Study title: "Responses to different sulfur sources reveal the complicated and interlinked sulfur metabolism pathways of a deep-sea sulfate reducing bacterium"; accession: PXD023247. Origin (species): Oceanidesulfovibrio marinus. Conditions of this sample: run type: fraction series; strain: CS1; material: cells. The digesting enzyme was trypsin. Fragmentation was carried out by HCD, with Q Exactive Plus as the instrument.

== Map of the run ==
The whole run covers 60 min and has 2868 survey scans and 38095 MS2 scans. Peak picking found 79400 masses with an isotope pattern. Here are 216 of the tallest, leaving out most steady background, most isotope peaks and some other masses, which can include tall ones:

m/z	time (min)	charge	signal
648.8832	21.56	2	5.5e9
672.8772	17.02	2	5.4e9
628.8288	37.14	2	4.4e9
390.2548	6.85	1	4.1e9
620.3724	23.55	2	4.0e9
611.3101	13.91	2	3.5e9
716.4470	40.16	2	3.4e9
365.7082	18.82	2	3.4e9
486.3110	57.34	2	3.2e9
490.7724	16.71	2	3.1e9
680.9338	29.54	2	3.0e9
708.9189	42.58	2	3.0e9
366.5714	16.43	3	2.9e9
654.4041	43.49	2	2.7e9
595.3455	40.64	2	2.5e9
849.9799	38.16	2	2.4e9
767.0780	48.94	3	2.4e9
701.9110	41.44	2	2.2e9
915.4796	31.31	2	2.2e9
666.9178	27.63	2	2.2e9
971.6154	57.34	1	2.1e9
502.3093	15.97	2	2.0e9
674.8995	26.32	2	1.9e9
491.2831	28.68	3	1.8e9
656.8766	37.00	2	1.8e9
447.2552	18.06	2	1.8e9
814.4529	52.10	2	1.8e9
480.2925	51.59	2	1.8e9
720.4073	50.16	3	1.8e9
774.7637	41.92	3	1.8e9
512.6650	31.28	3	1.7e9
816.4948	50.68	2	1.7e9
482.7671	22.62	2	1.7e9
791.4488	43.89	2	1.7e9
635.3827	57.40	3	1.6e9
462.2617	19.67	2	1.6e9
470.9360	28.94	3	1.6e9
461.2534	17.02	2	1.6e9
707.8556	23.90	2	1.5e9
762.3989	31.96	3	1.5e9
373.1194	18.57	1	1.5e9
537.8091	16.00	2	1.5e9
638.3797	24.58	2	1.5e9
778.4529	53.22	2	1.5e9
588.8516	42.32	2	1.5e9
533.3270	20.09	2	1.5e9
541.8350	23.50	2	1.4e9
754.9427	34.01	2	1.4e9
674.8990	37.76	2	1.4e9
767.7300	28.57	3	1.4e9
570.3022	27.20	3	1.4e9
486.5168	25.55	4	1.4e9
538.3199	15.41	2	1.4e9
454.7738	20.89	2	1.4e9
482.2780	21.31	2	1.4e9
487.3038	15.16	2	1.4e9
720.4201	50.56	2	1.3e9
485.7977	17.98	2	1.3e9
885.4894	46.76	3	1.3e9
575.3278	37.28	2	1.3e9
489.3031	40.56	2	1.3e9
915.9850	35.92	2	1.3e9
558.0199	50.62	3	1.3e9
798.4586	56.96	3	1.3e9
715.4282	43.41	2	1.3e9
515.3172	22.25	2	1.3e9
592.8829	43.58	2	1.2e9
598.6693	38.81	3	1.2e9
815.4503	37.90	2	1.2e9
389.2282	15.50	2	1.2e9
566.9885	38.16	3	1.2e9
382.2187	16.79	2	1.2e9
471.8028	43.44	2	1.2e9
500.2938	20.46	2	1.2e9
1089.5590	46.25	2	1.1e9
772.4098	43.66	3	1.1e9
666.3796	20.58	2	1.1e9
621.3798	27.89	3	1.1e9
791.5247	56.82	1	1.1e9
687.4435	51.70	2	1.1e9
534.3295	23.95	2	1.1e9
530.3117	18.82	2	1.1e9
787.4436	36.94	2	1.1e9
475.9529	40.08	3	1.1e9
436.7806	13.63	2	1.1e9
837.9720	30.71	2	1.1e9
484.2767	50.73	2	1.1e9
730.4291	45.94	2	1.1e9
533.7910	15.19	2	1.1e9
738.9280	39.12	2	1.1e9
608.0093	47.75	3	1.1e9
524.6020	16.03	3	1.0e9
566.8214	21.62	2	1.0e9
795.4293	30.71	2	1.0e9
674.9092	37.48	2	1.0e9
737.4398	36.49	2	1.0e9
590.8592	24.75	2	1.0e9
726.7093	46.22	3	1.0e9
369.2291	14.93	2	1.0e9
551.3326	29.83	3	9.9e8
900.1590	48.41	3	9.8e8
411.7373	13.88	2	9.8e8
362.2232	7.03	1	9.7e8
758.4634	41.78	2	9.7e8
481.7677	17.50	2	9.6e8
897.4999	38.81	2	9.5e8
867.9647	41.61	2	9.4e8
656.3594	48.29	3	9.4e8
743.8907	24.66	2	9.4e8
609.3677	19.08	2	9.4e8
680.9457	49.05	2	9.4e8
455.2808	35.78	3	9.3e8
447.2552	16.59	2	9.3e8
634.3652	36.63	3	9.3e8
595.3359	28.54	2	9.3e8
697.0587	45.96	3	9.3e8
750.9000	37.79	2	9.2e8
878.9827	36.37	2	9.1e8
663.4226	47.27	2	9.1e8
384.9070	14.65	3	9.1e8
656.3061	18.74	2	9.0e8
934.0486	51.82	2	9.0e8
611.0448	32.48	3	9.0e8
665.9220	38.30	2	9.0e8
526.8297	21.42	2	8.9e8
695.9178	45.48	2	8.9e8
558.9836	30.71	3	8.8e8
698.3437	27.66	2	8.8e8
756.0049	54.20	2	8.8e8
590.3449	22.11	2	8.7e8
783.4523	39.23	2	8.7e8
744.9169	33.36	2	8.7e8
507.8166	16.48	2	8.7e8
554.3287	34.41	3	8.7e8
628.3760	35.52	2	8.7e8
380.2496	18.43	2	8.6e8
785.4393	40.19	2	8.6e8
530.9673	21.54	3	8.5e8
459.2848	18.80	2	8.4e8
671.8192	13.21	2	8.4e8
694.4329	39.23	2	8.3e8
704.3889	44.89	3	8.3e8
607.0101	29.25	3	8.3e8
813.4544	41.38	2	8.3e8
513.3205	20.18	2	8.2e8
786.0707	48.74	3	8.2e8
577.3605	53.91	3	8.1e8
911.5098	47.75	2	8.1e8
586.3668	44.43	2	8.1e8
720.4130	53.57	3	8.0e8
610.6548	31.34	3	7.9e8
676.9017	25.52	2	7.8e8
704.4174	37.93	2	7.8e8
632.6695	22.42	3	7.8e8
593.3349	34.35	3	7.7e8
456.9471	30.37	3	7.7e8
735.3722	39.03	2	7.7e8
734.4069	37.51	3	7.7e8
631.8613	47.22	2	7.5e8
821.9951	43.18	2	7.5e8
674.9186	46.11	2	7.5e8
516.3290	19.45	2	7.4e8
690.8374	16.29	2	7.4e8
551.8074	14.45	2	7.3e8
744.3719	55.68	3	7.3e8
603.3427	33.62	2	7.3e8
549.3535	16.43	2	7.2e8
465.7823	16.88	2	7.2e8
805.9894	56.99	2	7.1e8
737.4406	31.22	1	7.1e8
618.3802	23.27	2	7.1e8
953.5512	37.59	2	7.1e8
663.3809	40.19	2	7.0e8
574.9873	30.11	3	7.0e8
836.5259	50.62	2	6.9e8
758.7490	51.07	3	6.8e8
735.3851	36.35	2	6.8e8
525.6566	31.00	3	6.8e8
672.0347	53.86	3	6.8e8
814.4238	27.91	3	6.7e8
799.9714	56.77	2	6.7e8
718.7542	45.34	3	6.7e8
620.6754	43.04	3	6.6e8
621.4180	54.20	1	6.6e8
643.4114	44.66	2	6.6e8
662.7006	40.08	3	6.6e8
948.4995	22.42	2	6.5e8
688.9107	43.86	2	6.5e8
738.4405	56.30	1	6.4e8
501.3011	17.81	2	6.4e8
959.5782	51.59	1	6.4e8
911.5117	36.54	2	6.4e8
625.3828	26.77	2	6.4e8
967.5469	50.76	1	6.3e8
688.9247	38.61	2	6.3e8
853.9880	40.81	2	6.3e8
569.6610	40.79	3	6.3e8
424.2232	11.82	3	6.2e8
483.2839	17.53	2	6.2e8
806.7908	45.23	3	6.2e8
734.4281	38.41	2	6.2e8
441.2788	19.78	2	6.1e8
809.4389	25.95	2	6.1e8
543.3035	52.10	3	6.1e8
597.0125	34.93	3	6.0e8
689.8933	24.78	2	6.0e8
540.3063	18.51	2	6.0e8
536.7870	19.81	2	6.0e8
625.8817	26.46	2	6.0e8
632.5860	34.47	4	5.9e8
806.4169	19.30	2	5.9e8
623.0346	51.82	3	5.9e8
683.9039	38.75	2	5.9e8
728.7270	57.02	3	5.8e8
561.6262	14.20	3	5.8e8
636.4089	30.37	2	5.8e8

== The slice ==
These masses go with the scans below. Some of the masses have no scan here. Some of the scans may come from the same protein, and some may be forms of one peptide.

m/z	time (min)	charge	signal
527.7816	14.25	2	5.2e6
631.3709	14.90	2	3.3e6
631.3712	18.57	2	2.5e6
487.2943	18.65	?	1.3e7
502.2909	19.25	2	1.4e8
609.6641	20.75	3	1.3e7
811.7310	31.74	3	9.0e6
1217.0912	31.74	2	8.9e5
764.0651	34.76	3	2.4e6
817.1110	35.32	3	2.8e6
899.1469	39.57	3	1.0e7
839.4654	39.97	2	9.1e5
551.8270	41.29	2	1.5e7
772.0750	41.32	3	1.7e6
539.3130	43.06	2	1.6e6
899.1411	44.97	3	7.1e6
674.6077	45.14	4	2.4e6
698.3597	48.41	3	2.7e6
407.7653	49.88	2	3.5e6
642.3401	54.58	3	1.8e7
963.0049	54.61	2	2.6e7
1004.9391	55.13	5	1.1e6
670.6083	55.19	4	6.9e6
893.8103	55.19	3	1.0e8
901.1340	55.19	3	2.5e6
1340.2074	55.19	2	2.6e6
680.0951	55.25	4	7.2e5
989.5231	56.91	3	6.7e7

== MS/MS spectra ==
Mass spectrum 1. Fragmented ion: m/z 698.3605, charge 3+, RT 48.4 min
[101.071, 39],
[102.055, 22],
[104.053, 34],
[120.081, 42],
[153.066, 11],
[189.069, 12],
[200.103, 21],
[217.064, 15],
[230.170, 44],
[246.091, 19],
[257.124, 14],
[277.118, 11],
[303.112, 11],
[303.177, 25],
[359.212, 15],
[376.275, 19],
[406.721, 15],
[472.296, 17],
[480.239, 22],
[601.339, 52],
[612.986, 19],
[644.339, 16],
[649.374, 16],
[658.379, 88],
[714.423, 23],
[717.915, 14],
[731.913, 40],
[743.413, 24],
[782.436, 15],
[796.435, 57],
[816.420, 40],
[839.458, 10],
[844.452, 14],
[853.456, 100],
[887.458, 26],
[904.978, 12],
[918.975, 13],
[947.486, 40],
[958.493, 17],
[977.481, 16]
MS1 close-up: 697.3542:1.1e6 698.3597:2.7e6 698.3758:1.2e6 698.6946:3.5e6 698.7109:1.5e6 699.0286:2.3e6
Assignments: no ion series assigned
ID: none found

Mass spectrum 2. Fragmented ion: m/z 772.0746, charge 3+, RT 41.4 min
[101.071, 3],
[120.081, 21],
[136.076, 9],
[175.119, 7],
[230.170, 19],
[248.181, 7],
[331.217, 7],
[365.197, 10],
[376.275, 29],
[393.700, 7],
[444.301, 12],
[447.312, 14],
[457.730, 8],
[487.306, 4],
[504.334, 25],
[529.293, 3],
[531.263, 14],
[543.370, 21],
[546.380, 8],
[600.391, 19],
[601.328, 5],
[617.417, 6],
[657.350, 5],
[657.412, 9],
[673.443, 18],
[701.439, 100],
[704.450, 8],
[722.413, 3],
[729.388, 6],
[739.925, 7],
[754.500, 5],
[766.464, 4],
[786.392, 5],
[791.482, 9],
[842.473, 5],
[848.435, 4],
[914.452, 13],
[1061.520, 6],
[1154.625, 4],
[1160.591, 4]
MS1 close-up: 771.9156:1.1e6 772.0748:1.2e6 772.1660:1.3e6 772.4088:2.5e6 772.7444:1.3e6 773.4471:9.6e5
Assignments: 376.275 y1; 504.334 y2; 120.081 Imm-F; 600.391 y3-NH3; 230.170 cleaved tag; 914.452 b6; 791.482 y5; 704.450 y4; 1061.520 b7; 617.417 y3; 786.392 b5; 657.350 b4; 487.306 y2-NH3; 1154.625 y8; 1160.591 b8; 529.293 b3; 101.071 Imm-Q
ID: [TMT6plex]-NANQEQFVTDFSSIQK[TMT6plex] [99%]
Source protein: FAD-binding protein (E8L03_00165, A0ABX6NB15)

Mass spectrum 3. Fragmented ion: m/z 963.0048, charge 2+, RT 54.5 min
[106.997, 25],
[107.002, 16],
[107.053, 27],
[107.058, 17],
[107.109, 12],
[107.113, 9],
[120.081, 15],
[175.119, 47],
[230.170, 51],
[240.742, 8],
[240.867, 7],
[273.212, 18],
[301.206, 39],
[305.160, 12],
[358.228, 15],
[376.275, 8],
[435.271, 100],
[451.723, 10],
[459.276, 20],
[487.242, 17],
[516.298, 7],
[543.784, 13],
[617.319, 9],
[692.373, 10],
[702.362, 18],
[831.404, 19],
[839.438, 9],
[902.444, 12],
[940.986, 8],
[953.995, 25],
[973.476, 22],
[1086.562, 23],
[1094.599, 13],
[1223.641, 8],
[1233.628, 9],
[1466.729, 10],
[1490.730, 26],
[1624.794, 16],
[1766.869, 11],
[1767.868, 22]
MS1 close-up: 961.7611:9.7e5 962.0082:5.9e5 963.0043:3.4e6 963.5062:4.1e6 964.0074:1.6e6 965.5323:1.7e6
Assignments: 435.271 y3; 230.170 cleaved tag; 175.119 y1; 301.206 b1; 1490.730 b14; 953.995 p-H2O++; 1086.562 b10; 973.476 b9; 459.276 b3; 831.404 b7; 702.362 b6; 273.212 a1; 1624.794 y16; 358.228 b2; 120.081 Imm-F; 1094.599 y10; 305.160 y2-NH3; 902.444 b8; 1466.729 y14; 692.373 y6; 1233.628 b11; 839.438 y7; 1223.641 y11; 516.298 b4
ID: [TMT6plex]-AGTGGEEAALFAADLFR [99%]
Source protein: Peptide chain release factor 1 (prfA, A0ABX6NIM8)

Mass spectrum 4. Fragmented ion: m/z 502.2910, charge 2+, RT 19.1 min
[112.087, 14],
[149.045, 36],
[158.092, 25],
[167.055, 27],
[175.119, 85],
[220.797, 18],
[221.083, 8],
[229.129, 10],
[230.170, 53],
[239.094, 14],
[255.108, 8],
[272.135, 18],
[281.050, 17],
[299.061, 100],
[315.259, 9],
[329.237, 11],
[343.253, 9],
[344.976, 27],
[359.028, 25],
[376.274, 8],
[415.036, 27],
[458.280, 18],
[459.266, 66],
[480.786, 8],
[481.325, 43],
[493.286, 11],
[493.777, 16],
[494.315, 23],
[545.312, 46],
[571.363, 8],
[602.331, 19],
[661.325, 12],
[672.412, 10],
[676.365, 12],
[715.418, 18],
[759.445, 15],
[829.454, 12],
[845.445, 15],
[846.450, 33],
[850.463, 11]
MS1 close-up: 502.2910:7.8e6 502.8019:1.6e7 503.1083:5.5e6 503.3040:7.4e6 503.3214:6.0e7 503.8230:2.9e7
Assignments: 175.119 y1; 459.266 y4; 230.170 cleaved tag; 545.312 b3; 158.092 y1-NH3; 602.331 b4; 715.418 b5; 272.135 y2-NH3; 493.777 p-NH3++; 112.087 Imm-R-NH3; 661.325 y6; 829.454 b6; 493.286 p-H2O++; 343.253 b1; 315.259 a1
ID: [TMT6plex]-LSDGLNR [50%]
Source protein: Uncharacterized protein (DQK91_20105, A0A6P1ZCC2), if the peptide is right

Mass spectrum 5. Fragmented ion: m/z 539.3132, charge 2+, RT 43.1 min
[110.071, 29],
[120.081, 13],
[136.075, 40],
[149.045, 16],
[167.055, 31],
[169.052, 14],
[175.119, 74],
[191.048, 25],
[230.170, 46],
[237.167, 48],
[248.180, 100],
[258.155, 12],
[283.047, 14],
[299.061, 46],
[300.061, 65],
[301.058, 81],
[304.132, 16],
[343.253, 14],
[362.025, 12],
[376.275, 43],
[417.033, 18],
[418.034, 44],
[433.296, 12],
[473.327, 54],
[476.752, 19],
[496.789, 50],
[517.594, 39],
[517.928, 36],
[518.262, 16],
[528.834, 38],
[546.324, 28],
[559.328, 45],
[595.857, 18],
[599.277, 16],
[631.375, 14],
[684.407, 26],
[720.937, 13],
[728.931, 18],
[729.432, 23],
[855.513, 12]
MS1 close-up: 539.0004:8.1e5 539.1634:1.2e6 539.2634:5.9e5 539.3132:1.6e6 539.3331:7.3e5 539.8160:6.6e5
Assignments: no ion series assigned
ID: unidentified

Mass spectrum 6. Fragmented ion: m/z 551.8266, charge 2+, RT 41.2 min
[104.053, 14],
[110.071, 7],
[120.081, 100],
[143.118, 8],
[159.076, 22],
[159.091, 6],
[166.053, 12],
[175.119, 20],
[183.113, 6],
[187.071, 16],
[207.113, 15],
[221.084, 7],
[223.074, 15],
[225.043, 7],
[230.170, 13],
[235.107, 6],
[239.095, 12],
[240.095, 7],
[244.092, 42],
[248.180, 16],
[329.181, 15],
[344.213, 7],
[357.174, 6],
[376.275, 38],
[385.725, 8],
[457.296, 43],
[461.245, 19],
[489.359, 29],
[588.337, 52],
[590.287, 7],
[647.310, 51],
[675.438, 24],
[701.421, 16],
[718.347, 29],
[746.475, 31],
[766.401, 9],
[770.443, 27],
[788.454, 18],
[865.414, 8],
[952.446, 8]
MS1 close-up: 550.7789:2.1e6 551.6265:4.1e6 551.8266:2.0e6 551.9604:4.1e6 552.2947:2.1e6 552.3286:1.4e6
Assignments: 244.092 b3; 376.275 y1; 746.475 y4; 489.359 y2; 675.438 y3; 159.076 a2; 187.071 b2; 329.181 a4; 230.170 cleaved tag; 357.174 b4; 159.091 Imm-W
ID: DAGIAWLK[TMT6plex] [99%]
Source protein: ABC transporter substrate-binding protein (E8L03_18660, A0ABX6NM77)

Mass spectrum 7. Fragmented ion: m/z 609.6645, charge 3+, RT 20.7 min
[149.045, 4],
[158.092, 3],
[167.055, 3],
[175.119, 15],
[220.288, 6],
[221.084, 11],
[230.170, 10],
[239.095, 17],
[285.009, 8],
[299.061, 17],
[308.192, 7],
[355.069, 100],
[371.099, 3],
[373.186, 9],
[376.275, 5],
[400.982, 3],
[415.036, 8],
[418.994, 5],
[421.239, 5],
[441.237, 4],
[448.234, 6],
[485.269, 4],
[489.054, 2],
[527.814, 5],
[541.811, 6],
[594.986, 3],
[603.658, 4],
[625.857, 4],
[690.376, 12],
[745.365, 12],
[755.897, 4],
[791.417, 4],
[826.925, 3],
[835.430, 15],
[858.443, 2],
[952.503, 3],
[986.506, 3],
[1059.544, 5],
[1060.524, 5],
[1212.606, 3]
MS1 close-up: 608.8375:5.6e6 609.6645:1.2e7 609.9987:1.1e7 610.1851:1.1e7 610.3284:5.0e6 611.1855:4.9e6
Assignments: 175.119 y1; 745.365 y7; 690.376 b11++; 230.170 cleaved tag; 373.186 y7++; 308.192 b3++; 541.811 b8++; 448.234 y4; 421.239 b5++; 625.857 b10++; 755.897 b12++; 485.269 b7++; 603.658 p-H2O+++; 791.417 b13++; 441.237 b6-NH3++; 158.092 y1-NH3; 1212.606 y12; 952.503 b7-NH3; 986.506 y10; 858.443 y8
ID: [TMT6plex]-TQRPEGAIPAEMAAR [99%]
Source protein: HAMP domain-containing histidine kinase (DQK91_19350, A0A6P1ZAV0)

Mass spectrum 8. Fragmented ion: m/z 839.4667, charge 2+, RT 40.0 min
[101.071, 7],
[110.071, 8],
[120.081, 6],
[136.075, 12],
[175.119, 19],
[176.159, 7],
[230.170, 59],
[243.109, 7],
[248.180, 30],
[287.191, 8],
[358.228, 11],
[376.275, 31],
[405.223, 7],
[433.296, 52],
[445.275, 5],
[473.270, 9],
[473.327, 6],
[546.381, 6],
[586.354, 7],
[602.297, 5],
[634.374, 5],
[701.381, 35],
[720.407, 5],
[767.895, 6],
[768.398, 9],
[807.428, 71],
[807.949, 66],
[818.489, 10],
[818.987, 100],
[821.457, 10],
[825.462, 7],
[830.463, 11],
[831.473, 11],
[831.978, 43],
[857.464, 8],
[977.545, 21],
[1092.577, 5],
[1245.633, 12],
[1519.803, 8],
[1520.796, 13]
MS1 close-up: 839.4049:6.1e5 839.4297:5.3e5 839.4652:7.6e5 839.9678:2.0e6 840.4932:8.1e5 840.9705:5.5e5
Assignments: 230.170 cleaved tag; 433.296 y2; 701.381 b4; 376.275 y1; 977.545 y8; 1245.633 b10; 830.463 p-H2O++; 821.457 y6; 473.270 b2; 857.464 b6; 287.191 b1; 586.354 b3; 720.407 y5; 445.275 a2; 1092.577 y9
ID: [TMT6plex]-GWLDGVTTADGK[TMT6plex] [99%]
Source protein: ABC transporter substrate-binding protein (E8L03_18660, A0ABX6NM77)

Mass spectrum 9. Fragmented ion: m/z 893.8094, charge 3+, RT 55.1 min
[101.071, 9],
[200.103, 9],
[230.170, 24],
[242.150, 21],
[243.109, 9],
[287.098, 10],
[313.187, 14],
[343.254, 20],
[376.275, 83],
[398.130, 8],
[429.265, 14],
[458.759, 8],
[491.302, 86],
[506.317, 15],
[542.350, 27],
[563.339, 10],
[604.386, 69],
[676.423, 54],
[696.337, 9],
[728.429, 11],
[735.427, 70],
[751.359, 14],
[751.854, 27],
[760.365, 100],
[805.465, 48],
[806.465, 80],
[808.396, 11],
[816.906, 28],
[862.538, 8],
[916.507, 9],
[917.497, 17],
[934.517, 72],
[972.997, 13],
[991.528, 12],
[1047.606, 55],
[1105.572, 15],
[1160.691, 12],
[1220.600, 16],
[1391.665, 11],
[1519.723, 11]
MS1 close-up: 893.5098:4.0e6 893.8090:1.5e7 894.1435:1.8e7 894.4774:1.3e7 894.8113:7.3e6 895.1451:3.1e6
Assignments: 491.302 y2; 376.275 y1; 806.465 y5; 934.517 b6; 735.427 y4; 604.386 y3; 1047.606 y7; 676.423 b4; 805.465 b5; 230.170 cleaved tag; 242.150 int. QI; 343.254 b1; 917.497 y6-NH3; 1220.600 b9; 1105.572 b8; 506.317 b2; 313.187 int. IQA; 991.528 b7; 1160.691 y8; 1519.723 b12; 1391.665 b11; 287.098 int. GND; 563.339 b3; 243.109 int. NQ; 101.071 Imm-Q; 200.103 int. QA; 458.759 y6-H2O++
ID: [TMT6plex]-IYGIEEGNDGNQIIQAMIDK[TMT6plex] [99%]
Source protein: ABC transporter substrate-binding protein (E8L03_18660, A0ABX6NM77)

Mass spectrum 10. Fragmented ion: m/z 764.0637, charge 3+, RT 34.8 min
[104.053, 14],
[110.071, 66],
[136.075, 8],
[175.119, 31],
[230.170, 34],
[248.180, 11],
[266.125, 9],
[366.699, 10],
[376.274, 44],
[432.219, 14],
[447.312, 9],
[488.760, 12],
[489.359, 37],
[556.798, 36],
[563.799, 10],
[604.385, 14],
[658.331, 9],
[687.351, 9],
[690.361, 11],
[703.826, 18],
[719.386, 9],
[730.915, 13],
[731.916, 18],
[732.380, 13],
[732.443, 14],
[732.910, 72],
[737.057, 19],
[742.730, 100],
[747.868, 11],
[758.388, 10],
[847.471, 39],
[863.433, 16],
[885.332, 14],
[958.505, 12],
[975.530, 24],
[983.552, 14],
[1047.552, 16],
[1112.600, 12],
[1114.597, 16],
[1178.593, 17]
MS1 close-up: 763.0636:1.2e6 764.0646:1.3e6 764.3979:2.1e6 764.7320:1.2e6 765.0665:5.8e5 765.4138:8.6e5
Assignments: 742.730 p-CH4SO+++; 110.071 Imm-H; 376.274 y1; 847.471 y5; 489.359 y2; 556.798 y7++; 230.170 cleaved tag; 975.530 y6; 1178.593 b8; 1047.552 b7; 1114.597 b8-CH4SO; 863.433 b5; 983.552 b7-CH4SO; 604.385 y3; 732.443 y4; 104.053 Imm-M; 958.505 b6-H2O; 758.388 p-NH3+++; 266.125 int. HQ; 658.331 b9++
ID: [TMT6plex]-M[Oxidation]NQIMLAMHQDQDLK[TMT6plex] [99%]
Source protein: ABC transporter substrate-binding protein (E8L03_18660, A0ABX6NM77)

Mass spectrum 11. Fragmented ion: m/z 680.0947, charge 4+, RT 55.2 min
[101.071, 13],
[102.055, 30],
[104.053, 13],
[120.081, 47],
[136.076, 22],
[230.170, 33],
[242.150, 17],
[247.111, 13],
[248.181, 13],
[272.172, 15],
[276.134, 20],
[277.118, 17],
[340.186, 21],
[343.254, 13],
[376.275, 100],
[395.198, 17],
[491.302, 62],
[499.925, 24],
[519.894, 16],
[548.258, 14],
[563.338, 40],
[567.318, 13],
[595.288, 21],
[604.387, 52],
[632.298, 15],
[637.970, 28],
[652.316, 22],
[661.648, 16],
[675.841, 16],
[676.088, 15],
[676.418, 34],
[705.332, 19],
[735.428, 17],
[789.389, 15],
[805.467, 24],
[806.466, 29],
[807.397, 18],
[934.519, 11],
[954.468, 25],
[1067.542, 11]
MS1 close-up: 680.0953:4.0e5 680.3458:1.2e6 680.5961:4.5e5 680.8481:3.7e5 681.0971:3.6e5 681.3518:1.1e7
Relative to scan 9, this peptide measures about 37.94 Da heavier. Recurring here: that scan's b3, b4, b5, y1, y2, y3, y4 and y5.
Assignments: 376.275 y1; 491.302 y2; 604.387 y3; 563.338 b3; 676.418 b4; 230.170 cleaved tag; 102.055 Imm-E; 806.466 y5; 805.467 b5; 136.076 Imm-Y; 242.150 int. QI; 735.428 y4; 675.841 p-NH3++++; 676.088 p-NH3++++ M+1; 101.071 Imm-Q; 104.053 Imm-M; 343.254 b1
ID: [TMT6plex]-IYGIEEGNDGNQIIQAMIDK[TMT6plex] and a calcium ion in place of two protons (+37.947 Da), position not fixed by the fragments [90%]
Source protein: ABC transporter substrate-binding protein (E8L03_18660, A0ABX6NM77)

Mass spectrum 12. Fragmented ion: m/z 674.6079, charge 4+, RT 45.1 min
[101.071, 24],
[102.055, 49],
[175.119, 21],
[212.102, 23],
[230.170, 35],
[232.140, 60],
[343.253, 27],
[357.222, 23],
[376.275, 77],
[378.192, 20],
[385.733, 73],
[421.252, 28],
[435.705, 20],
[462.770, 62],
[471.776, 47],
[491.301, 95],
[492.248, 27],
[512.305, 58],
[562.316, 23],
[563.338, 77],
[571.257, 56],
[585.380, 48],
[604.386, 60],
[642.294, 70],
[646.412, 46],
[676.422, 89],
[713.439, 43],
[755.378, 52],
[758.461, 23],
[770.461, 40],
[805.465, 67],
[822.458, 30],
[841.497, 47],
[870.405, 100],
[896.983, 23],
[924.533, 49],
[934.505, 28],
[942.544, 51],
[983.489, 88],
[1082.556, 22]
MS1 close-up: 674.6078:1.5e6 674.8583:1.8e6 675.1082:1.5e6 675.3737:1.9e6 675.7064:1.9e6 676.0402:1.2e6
Compared with scan 9, the neutral mass is about 16.00 Da heavier. Recurring here: scan 9's b1, b3, b4, b5, b6, y1, y2 and y3. Moved by the same mass: that scan's y5 to 822.458.
Assignments: 491.301 y2; 676.422 b4; 563.338 b3; 376.275 y1; 805.465 b5; 604.386 y3; 102.055 Imm-E; 230.170 cleaved tag; 822.458 y5; 934.505 b6; 343.253 b1; 101.071 Imm-Q; 758.461 y5-CH4SO
ID: [TMT6plex]-IYGIEEGNDGNQIIQAM[Oxidation]IDK[TMT6plex] [90%]
Source protein: ABC transporter substrate-binding protein (E8L03_18660, A0ABX6NM77)
Another precursor seems to contribute: [TMT6plex]-ELLQGATVLDLASHDGR/3 at m/z 675.37, with 175.119 y1; 232.140 y2; 571.257 y5; 585.380 b3; 642.294 y6; 713.439 b4; 755.378 y7; 770.461 b5; 841.497 b6; 870.405 y8; 942.544 b7; 983.489 y9; 1082.556 y10

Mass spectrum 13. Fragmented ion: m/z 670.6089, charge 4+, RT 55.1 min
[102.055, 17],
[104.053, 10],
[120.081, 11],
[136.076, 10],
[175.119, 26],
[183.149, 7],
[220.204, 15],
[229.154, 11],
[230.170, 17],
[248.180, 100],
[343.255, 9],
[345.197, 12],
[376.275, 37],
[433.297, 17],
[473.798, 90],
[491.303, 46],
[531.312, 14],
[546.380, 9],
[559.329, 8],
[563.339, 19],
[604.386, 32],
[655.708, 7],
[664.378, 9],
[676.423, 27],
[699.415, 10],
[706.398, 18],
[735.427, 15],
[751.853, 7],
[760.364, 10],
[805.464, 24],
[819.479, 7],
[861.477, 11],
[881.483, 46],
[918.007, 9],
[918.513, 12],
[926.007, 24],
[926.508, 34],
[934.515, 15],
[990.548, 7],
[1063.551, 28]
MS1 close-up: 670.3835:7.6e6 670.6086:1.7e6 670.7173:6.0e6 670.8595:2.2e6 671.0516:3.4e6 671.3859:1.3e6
The same neutral mass as scan 9, in a different charge state and at about the same time. The peaks in common include that scan's b3, b4, b5, b6, y1, y2, y3 and y4.
Assignments: 491.303 y2; 376.275 y1; 604.386 y3; 676.423 b4; 805.464 b5; 563.339 b3; 102.055 Imm-E; 230.170 cleaved tag; 735.427 y4; 934.515 b6; 136.076 Imm-Y; 104.053 Imm-M; 343.255 b1
ID: [TMT6plex]-IYGIEEGNDGNQIIQAMIDK[TMT6plex] [90%]
Source protein: ABC transporter substrate-binding protein (E8L03_18660, A0ABX6NM77)

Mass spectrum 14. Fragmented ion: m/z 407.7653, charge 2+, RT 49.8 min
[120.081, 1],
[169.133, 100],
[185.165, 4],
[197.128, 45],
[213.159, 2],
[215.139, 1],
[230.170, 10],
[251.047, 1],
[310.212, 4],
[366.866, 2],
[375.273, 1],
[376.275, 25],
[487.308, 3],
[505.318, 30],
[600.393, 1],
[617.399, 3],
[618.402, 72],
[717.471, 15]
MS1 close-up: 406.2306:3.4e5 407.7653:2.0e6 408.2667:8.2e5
Assignments: no ion series assigned
ID: not identified

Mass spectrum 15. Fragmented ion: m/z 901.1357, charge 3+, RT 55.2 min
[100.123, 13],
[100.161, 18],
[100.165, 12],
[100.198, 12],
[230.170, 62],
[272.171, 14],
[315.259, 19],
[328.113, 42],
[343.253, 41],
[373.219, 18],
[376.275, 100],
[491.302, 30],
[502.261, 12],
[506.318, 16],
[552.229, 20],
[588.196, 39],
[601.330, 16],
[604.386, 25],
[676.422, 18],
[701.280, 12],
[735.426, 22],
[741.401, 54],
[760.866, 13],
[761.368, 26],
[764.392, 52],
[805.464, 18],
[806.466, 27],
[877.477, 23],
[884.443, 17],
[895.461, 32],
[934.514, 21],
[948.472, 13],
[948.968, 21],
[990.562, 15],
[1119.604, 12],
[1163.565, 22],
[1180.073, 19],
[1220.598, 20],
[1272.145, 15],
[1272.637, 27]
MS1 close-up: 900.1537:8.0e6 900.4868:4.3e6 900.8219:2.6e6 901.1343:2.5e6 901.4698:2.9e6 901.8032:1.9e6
Assignments: no ion series assigned
ID: none found

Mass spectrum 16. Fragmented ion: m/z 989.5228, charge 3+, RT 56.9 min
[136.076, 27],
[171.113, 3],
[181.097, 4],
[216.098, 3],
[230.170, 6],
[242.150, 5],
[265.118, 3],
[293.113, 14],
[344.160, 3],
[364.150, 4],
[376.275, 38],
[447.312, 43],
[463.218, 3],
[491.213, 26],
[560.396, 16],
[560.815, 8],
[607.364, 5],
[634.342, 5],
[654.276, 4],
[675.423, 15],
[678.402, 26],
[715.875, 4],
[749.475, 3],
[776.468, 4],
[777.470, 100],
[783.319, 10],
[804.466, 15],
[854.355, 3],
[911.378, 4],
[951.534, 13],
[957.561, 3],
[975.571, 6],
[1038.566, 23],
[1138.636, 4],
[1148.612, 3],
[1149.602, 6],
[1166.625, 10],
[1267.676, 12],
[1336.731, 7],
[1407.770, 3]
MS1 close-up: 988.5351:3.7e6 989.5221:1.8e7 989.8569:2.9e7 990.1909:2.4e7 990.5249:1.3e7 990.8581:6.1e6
Assignments: 777.470 b5; 447.312 y2; 376.275 y1; 136.076 Imm-Y; 678.402 b4; 491.213 int. PTYE; 1038.566 y7; 560.396 y3; 804.466 y5; 675.423 y4; 293.113 int. YE; 951.534 y6; 1267.676 b9; 1166.625 y8; 783.319 int. PTYEYE; 1336.731 y10; 975.571 b7; 230.170 cleaved tag; 1149.602 y8-NH3; 607.364 b3; 242.150 int. LQ; 1138.636 b8; 654.276 int. PTYEY; 364.150 int. YEA; 749.475 a5; 216.098 int. QS; 265.118 int. TY; 957.561 b7-H2O; 1407.770 y11; 1148.612 y8-H2O; 171.113 int. AV
ID: [TMT6plex]-YTLAVPTYEYEAGLQSFEDIAK[TMT6plex] [99%]
Source protein: ABC transporter substrate-binding protein (E8L03_18660, A0ABX6NM77)

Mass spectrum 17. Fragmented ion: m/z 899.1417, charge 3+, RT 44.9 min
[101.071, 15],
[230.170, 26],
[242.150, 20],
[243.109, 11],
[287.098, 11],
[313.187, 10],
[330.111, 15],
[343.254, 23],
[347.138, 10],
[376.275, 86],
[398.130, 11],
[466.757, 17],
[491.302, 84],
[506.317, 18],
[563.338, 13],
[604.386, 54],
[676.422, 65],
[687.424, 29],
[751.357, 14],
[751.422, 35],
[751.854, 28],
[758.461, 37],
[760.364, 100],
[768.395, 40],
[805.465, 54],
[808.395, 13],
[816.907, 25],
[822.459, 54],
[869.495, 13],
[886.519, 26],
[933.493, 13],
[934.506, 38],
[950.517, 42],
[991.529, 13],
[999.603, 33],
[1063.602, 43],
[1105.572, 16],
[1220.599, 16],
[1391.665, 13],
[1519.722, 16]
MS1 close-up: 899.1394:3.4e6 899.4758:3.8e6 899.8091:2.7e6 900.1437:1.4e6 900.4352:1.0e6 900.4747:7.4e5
Same neutral mass as scan 12, in a different charge state and at about the same time. Recurring here: scan 12's b3, b4, b5, b6, y1, y2, y3 and y5.
Assignments: 376.275 y1; 491.302 y2; 676.422 b4; 604.386 y3; 822.459 y5; 805.465 b5; 1063.602 y7; 950.517 y6; 934.506 b6; 758.461 y5-CH4SO; 751.422 y4; 999.603 y7-CH4SO; 687.424 y4-CH4SO; 230.170 cleaved tag; 886.519 y6-CH4SO; 343.254 b1; 242.150 int. QI; 506.317 b2; 466.757 y6-H2O++; 1220.599 b9; 1105.572 b8; 1519.722 b12; 101.071 Imm-Q; 933.493 y6-NH3; 1391.665 b11; 563.338 b3; 991.529 b7; 243.109 int. NQ; 287.098 int. GND; 313.187 int. IQA; 347.138 int. QAM[Oxidation]
ID: [TMT6plex]-IYGIEEGNDGNQIIQAM[Oxidation]IDK[TMT6plex] [99%]
Source protein: ABC transporter substrate-binding protein (E8L03_18660, A0ABX6NM77)

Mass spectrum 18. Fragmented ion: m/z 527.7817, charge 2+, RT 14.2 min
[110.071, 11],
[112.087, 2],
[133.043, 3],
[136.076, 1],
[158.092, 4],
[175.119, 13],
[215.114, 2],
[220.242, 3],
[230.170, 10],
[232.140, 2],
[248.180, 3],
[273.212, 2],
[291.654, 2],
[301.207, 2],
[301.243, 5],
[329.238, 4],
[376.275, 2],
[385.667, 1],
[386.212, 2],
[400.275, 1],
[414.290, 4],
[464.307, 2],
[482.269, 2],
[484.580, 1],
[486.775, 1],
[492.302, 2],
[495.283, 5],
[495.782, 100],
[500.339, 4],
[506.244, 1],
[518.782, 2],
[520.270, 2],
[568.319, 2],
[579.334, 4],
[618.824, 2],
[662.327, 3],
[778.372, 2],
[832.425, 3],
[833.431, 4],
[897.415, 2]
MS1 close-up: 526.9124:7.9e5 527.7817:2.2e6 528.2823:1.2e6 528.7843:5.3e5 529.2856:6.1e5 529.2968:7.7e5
Assignments: 495.782 p-CH4SO++; 175.119 y1; 230.170 cleaved tag; 301.243 a1; 579.334 b3; 158.092 y1-NH3; 329.238 b1; 662.327 y6-CH4SO; 215.114 y2-NH3; 112.087 Imm-R-NH3; 232.140 y2; 464.307 a2; 492.302 b2; 136.076 Imm-Y
ID: [TMT6plex]-VYSPM[Oxidation]GR [99%]
Source protein: Uncharacterized protein (DQK91_20105, A0A6P1ZCC2)

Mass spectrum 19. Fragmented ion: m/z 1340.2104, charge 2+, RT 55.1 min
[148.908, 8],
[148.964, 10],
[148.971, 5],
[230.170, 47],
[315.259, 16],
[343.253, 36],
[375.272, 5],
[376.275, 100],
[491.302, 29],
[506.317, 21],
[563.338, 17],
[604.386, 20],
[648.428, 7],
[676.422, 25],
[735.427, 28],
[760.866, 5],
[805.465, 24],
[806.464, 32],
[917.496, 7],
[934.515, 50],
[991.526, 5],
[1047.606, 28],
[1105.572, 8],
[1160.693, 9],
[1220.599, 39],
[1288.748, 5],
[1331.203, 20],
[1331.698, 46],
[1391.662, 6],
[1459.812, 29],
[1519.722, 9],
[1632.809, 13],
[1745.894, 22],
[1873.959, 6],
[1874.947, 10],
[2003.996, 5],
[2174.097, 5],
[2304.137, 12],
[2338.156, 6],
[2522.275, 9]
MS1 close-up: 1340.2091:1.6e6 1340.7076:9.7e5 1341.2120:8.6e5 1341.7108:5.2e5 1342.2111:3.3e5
The same neutral mass as scan 9, in a different charge state and at about the same time. Shared peaks include that scan's b12, y1, y2, y3, y4, y5, y7 and y8.
Assignments: 376.275 y1; 934.515 b6; 230.170 cleaved tag; 1331.698 p-NH3++; 1220.599 b9; 343.253 b1; 806.464 y5; 1459.812 y11; 491.302 y2; 735.427 y4; 1047.606 y7; 676.422 b4; 805.465 b5; 1745.894 b14; 506.317 b2; 1331.203 p-H2O++; 604.386 y3; 563.338 b3; 315.259 a1; 1632.809 b13; 2304.137 b19; 1874.947 y15; 1519.722 b12; 1160.693 y8; 1105.572 b8; 648.428 a4; 917.496 y6-NH3; 1873.959 b15; 1391.662 b11; 991.526 b7; 2174.097 y18; 2003.996 y16; 1288.748 y9
ID: [TMT6plex]-IYGIEEGNDGNQIIQAMIDK[TMT6plex] [99%]
Source protein: ABC transporter substrate-binding protein (E8L03_18660, A0ABX6NM77)

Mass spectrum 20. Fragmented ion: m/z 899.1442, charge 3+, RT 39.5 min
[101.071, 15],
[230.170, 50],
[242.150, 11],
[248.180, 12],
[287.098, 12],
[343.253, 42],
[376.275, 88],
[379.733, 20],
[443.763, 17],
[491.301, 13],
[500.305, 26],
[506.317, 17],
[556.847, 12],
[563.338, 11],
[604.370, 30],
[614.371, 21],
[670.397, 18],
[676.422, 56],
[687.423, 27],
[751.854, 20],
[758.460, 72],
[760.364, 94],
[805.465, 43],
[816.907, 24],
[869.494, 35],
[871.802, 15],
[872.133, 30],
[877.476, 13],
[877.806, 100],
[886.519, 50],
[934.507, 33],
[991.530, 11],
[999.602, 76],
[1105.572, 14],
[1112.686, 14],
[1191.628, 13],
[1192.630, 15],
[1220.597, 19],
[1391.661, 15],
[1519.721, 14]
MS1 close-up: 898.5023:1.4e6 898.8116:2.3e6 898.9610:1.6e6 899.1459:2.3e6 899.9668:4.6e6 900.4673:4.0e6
Same precursor as scan 17, but 5 min earlier. Shared peaks include that scan's b6, b7, b8, b9, b11, b12, y1 and y2.
Assignments: 877.806 p-CH4SO+++; 376.275 y1; 999.602 y7-CH4SO; 758.460 y5-CH4SO; 676.422 b4; 230.170 cleaved tag; 886.519 y6-CH4SO; 805.465 b5; 343.253 b1; 934.507 b6; 687.423 y4-CH4SO; 1220.597 b9; 506.317 b2; 101.071 Imm-Q; 1391.661 b11; 1112.686 y8-CH4SO; 1105.572 b8; 1519.721 b12; 491.301 y2; 287.098 int. GND; 991.530 b7; 563.338 b3
ID: [TMT6plex]-IYGIEEGNDGNQIIQAM[Oxidation]IDK[TMT6plex] [99%]
Source protein: ABC transporter substrate-binding protein (E8L03_18660, A0ABX6NM77)

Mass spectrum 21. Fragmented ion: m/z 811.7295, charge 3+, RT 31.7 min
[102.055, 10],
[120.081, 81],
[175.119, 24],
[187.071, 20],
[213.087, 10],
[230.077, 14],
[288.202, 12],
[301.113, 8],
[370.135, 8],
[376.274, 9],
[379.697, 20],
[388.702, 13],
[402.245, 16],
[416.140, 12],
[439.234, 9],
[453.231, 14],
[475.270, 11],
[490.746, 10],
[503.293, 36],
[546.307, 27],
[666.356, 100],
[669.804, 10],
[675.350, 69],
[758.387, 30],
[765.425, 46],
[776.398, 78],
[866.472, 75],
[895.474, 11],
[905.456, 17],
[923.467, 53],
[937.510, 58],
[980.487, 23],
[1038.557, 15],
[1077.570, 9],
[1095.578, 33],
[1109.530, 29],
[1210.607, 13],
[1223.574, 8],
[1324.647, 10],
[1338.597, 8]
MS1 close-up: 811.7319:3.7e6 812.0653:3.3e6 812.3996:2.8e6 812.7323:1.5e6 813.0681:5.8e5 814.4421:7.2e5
Assignments: 666.356 y5; 120.081 Imm-F; 776.398 b6; 866.472 y7; 675.350 b5; 937.510 y8; 923.467 b7; 765.425 y6; 503.293 y4; 1095.578 y10; 758.387 b6-H2O; 1109.530 b9; 546.307 b4; 175.119 y1; 980.487 b8; 187.071 int. GE; 905.456 b7-H2O; 402.245 y3; 1038.557 y9; 230.077 int. ND; 1210.607 y11; 288.202 y2; 416.140 int. GEND; 475.270 b3; 895.474 a7; 102.055 Imm-E; 1324.647 y12; 1077.570 y10-H2O; 301.113 int. GEN; 1338.597 b11; 1223.574 b10
ID: [TMT6plex]-GSTAETFGENDGTATVYTNIR [99%]
Source protein: ABC transporter substrate-binding protein (E8L03_18660, A0ABX6NM77)

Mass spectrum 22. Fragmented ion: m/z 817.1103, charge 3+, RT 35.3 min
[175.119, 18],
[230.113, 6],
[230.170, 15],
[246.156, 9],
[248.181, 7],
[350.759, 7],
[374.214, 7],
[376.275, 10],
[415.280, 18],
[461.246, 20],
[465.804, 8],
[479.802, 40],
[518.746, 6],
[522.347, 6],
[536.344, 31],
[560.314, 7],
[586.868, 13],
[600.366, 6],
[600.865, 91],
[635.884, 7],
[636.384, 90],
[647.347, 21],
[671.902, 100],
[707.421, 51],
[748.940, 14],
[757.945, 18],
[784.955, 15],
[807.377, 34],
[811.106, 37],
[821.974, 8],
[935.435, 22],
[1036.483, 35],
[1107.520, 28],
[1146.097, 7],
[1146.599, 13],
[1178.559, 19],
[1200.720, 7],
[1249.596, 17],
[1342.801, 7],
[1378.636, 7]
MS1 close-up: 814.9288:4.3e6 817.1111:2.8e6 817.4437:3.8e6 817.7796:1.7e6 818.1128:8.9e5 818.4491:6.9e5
Assignments: 671.902 b8++; 600.865 b6++; 636.384 b7++; 707.421 b9++; 479.802 b4++; 811.106 p-H2O+++; 1036.483 y9; 807.377 y7; 536.344 b5++; 1107.520 y10; 935.435 y8; 647.347 y6; 461.246 y4; 1178.559 y11; 175.119 y1; 757.945 b10++; 415.280 b3++; 1249.596 y12; 230.170 cleaved tag; 748.940 b10-H2O++; 246.156 y2; 821.974 b11++; 350.759 b2++; 1200.720 b6; 560.314 y5; 1378.636 y13; 374.214 y3; 1342.801 b8; 230.113 int. TQ; 518.746 y9++
ID: [TMT6plex]-K[TMT6plex]LEELEAAATQC[Carbamidomethyl]SVSQAR [99%]
Source protein: FAD-binding protein (E8L03_00165, A0ABX6NB15)

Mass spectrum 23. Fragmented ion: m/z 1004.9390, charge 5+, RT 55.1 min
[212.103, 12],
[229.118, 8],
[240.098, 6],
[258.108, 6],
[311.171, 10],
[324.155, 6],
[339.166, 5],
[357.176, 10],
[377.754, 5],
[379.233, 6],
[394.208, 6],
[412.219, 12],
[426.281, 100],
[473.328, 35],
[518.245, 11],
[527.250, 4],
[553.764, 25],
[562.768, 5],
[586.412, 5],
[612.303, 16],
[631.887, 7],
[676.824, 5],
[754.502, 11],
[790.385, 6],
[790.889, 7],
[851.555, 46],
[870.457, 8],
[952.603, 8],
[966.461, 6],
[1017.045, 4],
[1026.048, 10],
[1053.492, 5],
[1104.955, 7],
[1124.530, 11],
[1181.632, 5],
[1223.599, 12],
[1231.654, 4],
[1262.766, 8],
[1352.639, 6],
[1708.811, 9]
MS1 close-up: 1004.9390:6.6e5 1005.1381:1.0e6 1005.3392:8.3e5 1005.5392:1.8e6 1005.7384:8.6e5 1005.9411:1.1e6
Assignments: 426.281 y6++; 851.555 y6; 473.328 y2; 212.103 int. PN; 1223.599 b9; 412.219 int. PNVT; 1124.530 b8; 754.502 y5; 311.171 int. PNV; 357.176 int. VEQ; 1708.811 b13; 952.603 y7; 229.118 int. VE; 1262.766 y10; 1104.955 y27+++; 631.887 y10++; 240.098 int. EQ-H2O; 379.233 int. PPAL; 966.461 b6; 324.155 int. EPP; 258.108 int. EQ; 1352.639 b10; 377.754 y5++; 339.166 int. VEQ-H2O; 586.412 y3; 1053.492 b7
ID: [TMT6plex]-TEEETFSAVEQVEPPEPTFDK[TMT6plex]PGTETLPTLPNVTPPALPK[TMT6plex] [90%]
Source protein: DUF3179 domain-containing protein (E8L03_06015, A0ABX6ND27)

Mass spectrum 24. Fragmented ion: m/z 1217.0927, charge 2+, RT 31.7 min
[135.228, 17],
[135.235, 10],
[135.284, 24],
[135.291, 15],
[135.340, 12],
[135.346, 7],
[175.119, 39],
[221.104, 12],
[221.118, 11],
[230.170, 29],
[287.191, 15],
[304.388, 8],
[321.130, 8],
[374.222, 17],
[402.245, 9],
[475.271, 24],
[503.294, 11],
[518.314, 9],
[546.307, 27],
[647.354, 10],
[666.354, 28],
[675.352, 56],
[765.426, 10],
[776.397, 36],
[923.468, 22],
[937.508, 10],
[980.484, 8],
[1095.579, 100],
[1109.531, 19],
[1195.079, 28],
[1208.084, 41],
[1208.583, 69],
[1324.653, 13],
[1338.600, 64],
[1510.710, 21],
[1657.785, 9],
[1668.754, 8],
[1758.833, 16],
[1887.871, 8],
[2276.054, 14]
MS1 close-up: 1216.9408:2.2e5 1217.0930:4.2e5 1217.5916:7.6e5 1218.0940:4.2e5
The same neutral mass as scan 21, at another charge and at about the same time. Recurring here: scan 21's y1, y3, y4, y5, y6, y8, y10 and y12.
Assignments: 1095.579 y10; 1208.583 p-NH3++; 1338.600 b11; 675.352 b5; 1208.084 p-H2O++; 175.119 y1; 776.397 b6; 230.170 cleaved tag; 666.354 y5; 546.307 b4; 475.271 b3; 923.468 b7; 1510.710 y14; 1109.531 b9; 374.222 b2; 1758.833 y16; 287.191 b1; 1324.653 y12; 503.294 y4; 765.426 y6; 647.354 a5; 937.508 y8; 1657.785 y15; 402.245 y3; 518.314 a4; 1887.871 y17; 1668.754 b15; 980.484 b8
ID: [TMT6plex]-GSTAETFGENDGTATVYTNIR [99%]
Source protein: ABC transporter substrate-binding protein (E8L03_18660, A0ABX6NM77)

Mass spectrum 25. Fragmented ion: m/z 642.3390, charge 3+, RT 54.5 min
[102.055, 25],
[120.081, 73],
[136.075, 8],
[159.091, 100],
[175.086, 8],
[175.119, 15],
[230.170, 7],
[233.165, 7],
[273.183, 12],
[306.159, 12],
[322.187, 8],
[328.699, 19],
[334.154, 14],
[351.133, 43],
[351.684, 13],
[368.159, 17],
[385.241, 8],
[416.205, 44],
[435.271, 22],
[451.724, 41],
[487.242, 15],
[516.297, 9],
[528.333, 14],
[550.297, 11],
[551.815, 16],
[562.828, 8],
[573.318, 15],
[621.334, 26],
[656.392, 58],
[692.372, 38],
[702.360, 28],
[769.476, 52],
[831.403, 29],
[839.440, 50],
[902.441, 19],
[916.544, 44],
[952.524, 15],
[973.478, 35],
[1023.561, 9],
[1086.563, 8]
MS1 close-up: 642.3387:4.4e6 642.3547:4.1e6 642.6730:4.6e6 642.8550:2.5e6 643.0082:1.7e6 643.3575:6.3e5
The same neutral mass as scan 3, at another charge and at about the same time. Shared peaks include scan 3's b7, b8, b9, b10, y1, y3, y6 and y7.
Assignments: 120.081 Imm-F; 839.440 y7; 692.372 y6; 973.478 b9; 831.403 b7; 702.360 b6; 621.334 y5; 102.055 Imm-E; 435.271 y3; 902.441 b8; 952.524 y8; 573.318 b5; 175.119 y1; 550.297 y4; 516.297 b4; 1023.561 y9; 1086.563 b10; 322.187 y2; 230.170 cleaved tag
ID: [TMT6plex]-AGTGGEEAALFAADLFR [99%]
Source protein: Peptide chain release factor 1 (prfA, A0ABX6NIM8)

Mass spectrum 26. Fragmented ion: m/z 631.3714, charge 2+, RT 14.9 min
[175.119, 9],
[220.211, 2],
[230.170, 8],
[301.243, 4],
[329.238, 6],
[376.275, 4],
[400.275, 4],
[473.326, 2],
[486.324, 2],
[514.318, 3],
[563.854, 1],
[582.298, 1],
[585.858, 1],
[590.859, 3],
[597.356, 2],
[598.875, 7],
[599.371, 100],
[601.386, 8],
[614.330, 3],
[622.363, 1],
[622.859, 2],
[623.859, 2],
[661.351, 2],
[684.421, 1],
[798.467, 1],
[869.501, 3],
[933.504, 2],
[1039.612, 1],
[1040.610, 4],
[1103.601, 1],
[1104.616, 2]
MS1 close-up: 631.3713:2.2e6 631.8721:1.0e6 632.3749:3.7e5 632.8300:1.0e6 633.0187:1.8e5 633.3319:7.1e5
Assignments: 599.371 p-CH4SO++; 230.170 cleaved tag; 601.386 y4; 329.238 b1; 301.243 a1; 376.275 y1; 400.275 b2; 869.501 y7-CH4SO; 514.318 b3; 661.351 b4; 486.324 a3; 597.356 b4-CH4SO; 622.859 p-NH3++; 933.504 y7; 798.467 y6-CH4SO; 684.421 y5-CH4SO; 622.363 p-H2O++
ID: [TMT6plex]-VANM[Oxidation]PGAK[TMT6plex] [99%]
Source protein: ABC transporter substrate-binding protein (E8L03_18660, A0ABX6NM77)

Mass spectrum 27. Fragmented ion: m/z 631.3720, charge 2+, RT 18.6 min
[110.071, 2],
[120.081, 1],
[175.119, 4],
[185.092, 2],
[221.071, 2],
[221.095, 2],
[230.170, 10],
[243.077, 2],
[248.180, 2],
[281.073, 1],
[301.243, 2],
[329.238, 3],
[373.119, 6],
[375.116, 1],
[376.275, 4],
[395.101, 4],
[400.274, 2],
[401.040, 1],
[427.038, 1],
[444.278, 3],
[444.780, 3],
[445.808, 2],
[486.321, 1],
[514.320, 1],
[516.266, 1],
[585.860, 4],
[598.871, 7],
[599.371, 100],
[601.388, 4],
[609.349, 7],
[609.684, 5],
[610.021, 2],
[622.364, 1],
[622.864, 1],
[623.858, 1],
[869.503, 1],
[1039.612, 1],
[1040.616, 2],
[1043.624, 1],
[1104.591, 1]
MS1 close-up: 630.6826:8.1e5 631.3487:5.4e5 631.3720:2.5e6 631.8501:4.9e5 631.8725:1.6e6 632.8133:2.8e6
Same precursor as scan 26, but 4 min later. The peaks in common include scan 26's b1, b2, b3, y1 and y4.
Assignments: 599.371 p-CH4SO++; 230.170 cleaved tag; 601.388 y4; 376.275 y1; 329.238 b1; 301.243 a1; 400.274 b2; 514.320 b3; 486.321 a3; 869.503 y7-CH4SO; 622.864 p-H2O++ M+1; 622.364 p-H2O++
ID: [TMT6plex]-VANM[Oxidation]PGAK[TMT6plex] [75%]
Source protein: ABC transporter substrate-binding protein (E8L03_18660, A0ABX6NM77), if the peptide is right

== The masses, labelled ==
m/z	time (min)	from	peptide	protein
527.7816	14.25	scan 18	[TMT6plex]-VYSPM[Oxidation]GR	Uncharacterized protein (A0A6P1ZCC2)
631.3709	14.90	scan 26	[TMT6plex]-VANM[Oxidation]PGAK[TMT6plex]	ABC transporter substrate-binding protein (A0ABX6NM77)
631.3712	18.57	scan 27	[TMT6plex]-VANM[Oxidation]PGAK[TMT6plex] (uncertain)	ABC transporter substrate-binding protein (A0ABX6NM77), if the peptide is right
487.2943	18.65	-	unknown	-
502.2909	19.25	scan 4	[TMT6plex]-LSDGLNR (uncertain)	Uncharacterized protein (A0A6P1ZCC2), if the peptide is right
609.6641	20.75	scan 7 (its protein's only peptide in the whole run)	[TMT6plex]-TQRPEGAIPAEMAAR	HAMP domain-containing histidine kinase (A0A6P1ZAV0) (rests on one peptide)
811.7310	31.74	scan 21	[TMT6plex]-GSTAETFGENDGTATVYTNIR	ABC transporter substrate-binding protein (A0ABX6NM77)
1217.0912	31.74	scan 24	[TMT6plex]-GSTAETFGENDGTATVYTNIR	ABC transporter substrate-binding protein (A0ABX6NM77)
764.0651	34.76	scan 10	[TMT6plex]-M[Oxidation]NQIMLAMHQDQDLK[TMT6plex]	ABC transporter substrate-binding protein (A0ABX6NM77)
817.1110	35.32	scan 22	[TMT6plex]-K[TMT6plex]LEELEAAATQC[Carbamidomethyl]SVSQAR	FAD-binding protein (A0ABX6NB15)
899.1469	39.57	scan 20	[TMT6plex]-IYGIEEGNDGNQIIQAM[Oxidation]IDK[TMT6plex]	ABC transporter substrate-binding protein (A0ABX6NM77)
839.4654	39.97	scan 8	[TMT6plex]-GWLDGVTTADGK[TMT6plex]	ABC transporter substrate-binding protein (A0ABX6NM77)
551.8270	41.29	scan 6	DAGIAWLK[TMT6plex]	ABC transporter substrate-binding protein (A0ABX6NM77)
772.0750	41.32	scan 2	[TMT6plex]-NANQEQFVTDFSSIQK[TMT6plex]	FAD-binding protein (A0ABX6NB15)
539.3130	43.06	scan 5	unknown	-
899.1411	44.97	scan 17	[TMT6plex]-IYGIEEGNDGNQIIQAM[Oxidation]IDK[TMT6plex]	ABC transporter substrate-binding protein (A0ABX6NM77)
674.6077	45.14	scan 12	[TMT6plex]-IYGIEEGNDGNQIIQAM[Oxidation]IDK[TMT6plex]	ABC transporter substrate-binding protein (A0ABX6NM77)
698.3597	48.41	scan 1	unknown	-
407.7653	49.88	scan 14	unknown	-
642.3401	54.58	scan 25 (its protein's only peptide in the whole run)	[TMT6plex]-AGTGGEEAALFAADLFR	prfA (rests on one peptide)
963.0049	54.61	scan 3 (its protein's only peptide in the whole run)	[TMT6plex]-AGTGGEEAALFAADLFR	prfA (rests on one peptide)
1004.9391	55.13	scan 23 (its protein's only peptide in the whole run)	[TMT6plex]-TEEETFSAVEQVEPPEPTFDK[TMT6plex]PGTETLPTLPNVTPPALPK[TMT6plex]	DUF3179 domain-containing protein (A0ABX6ND27) (rests on one peptide)
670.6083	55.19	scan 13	[TMT6plex]-IYGIEEGNDGNQIIQAMIDK[TMT6plex]	ABC transporter substrate-binding protein (A0ABX6NM77)
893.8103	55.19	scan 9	[TMT6plex]-IYGIEEGNDGNQIIQAMIDK[TMT6plex]	ABC transporter substrate-binding protein (A0ABX6NM77)
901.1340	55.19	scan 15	unknown	-
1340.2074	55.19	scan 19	[TMT6plex]-IYGIEEGNDGNQIIQAMIDK[TMT6plex]	ABC transporter substrate-binding protein (A0ABX6NM77)
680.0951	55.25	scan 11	[TMT6plex]-IYGIEEGNDGNQIIQAMIDK[TMT6plex], carrying a calcium ion in place of two protons (+37.947 Da) at an undetermined site	ABC transporter substrate-binding protein (A0ABX6NM77)
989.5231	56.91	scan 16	[TMT6plex]-YTLAVPTYEYEAGLQSFEDIAK[TMT6plex]	ABC transporter substrate-binding protein (A0ABX6NM77)

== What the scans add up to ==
- Scans 2 and 22: 2 peptides of FAD-binding protein (E8L03_00165, A0ABX6NB15). These scans cover residues 256-271 and 457-474 of its 540 residues.
- Scans 6, 8, 9, 10, 11, 12, 13, 16, 17, 19, 20, 21, 24 and 26: 7 peptides of ABC transporter substrate-binding protein (E8L03_18660, A0ABX6NM77). These scans cover residues 108-137, 146-165, 218-238, 262-276, 279-286 and 294-305 of its 318 residues. Scan 27 may belong here too.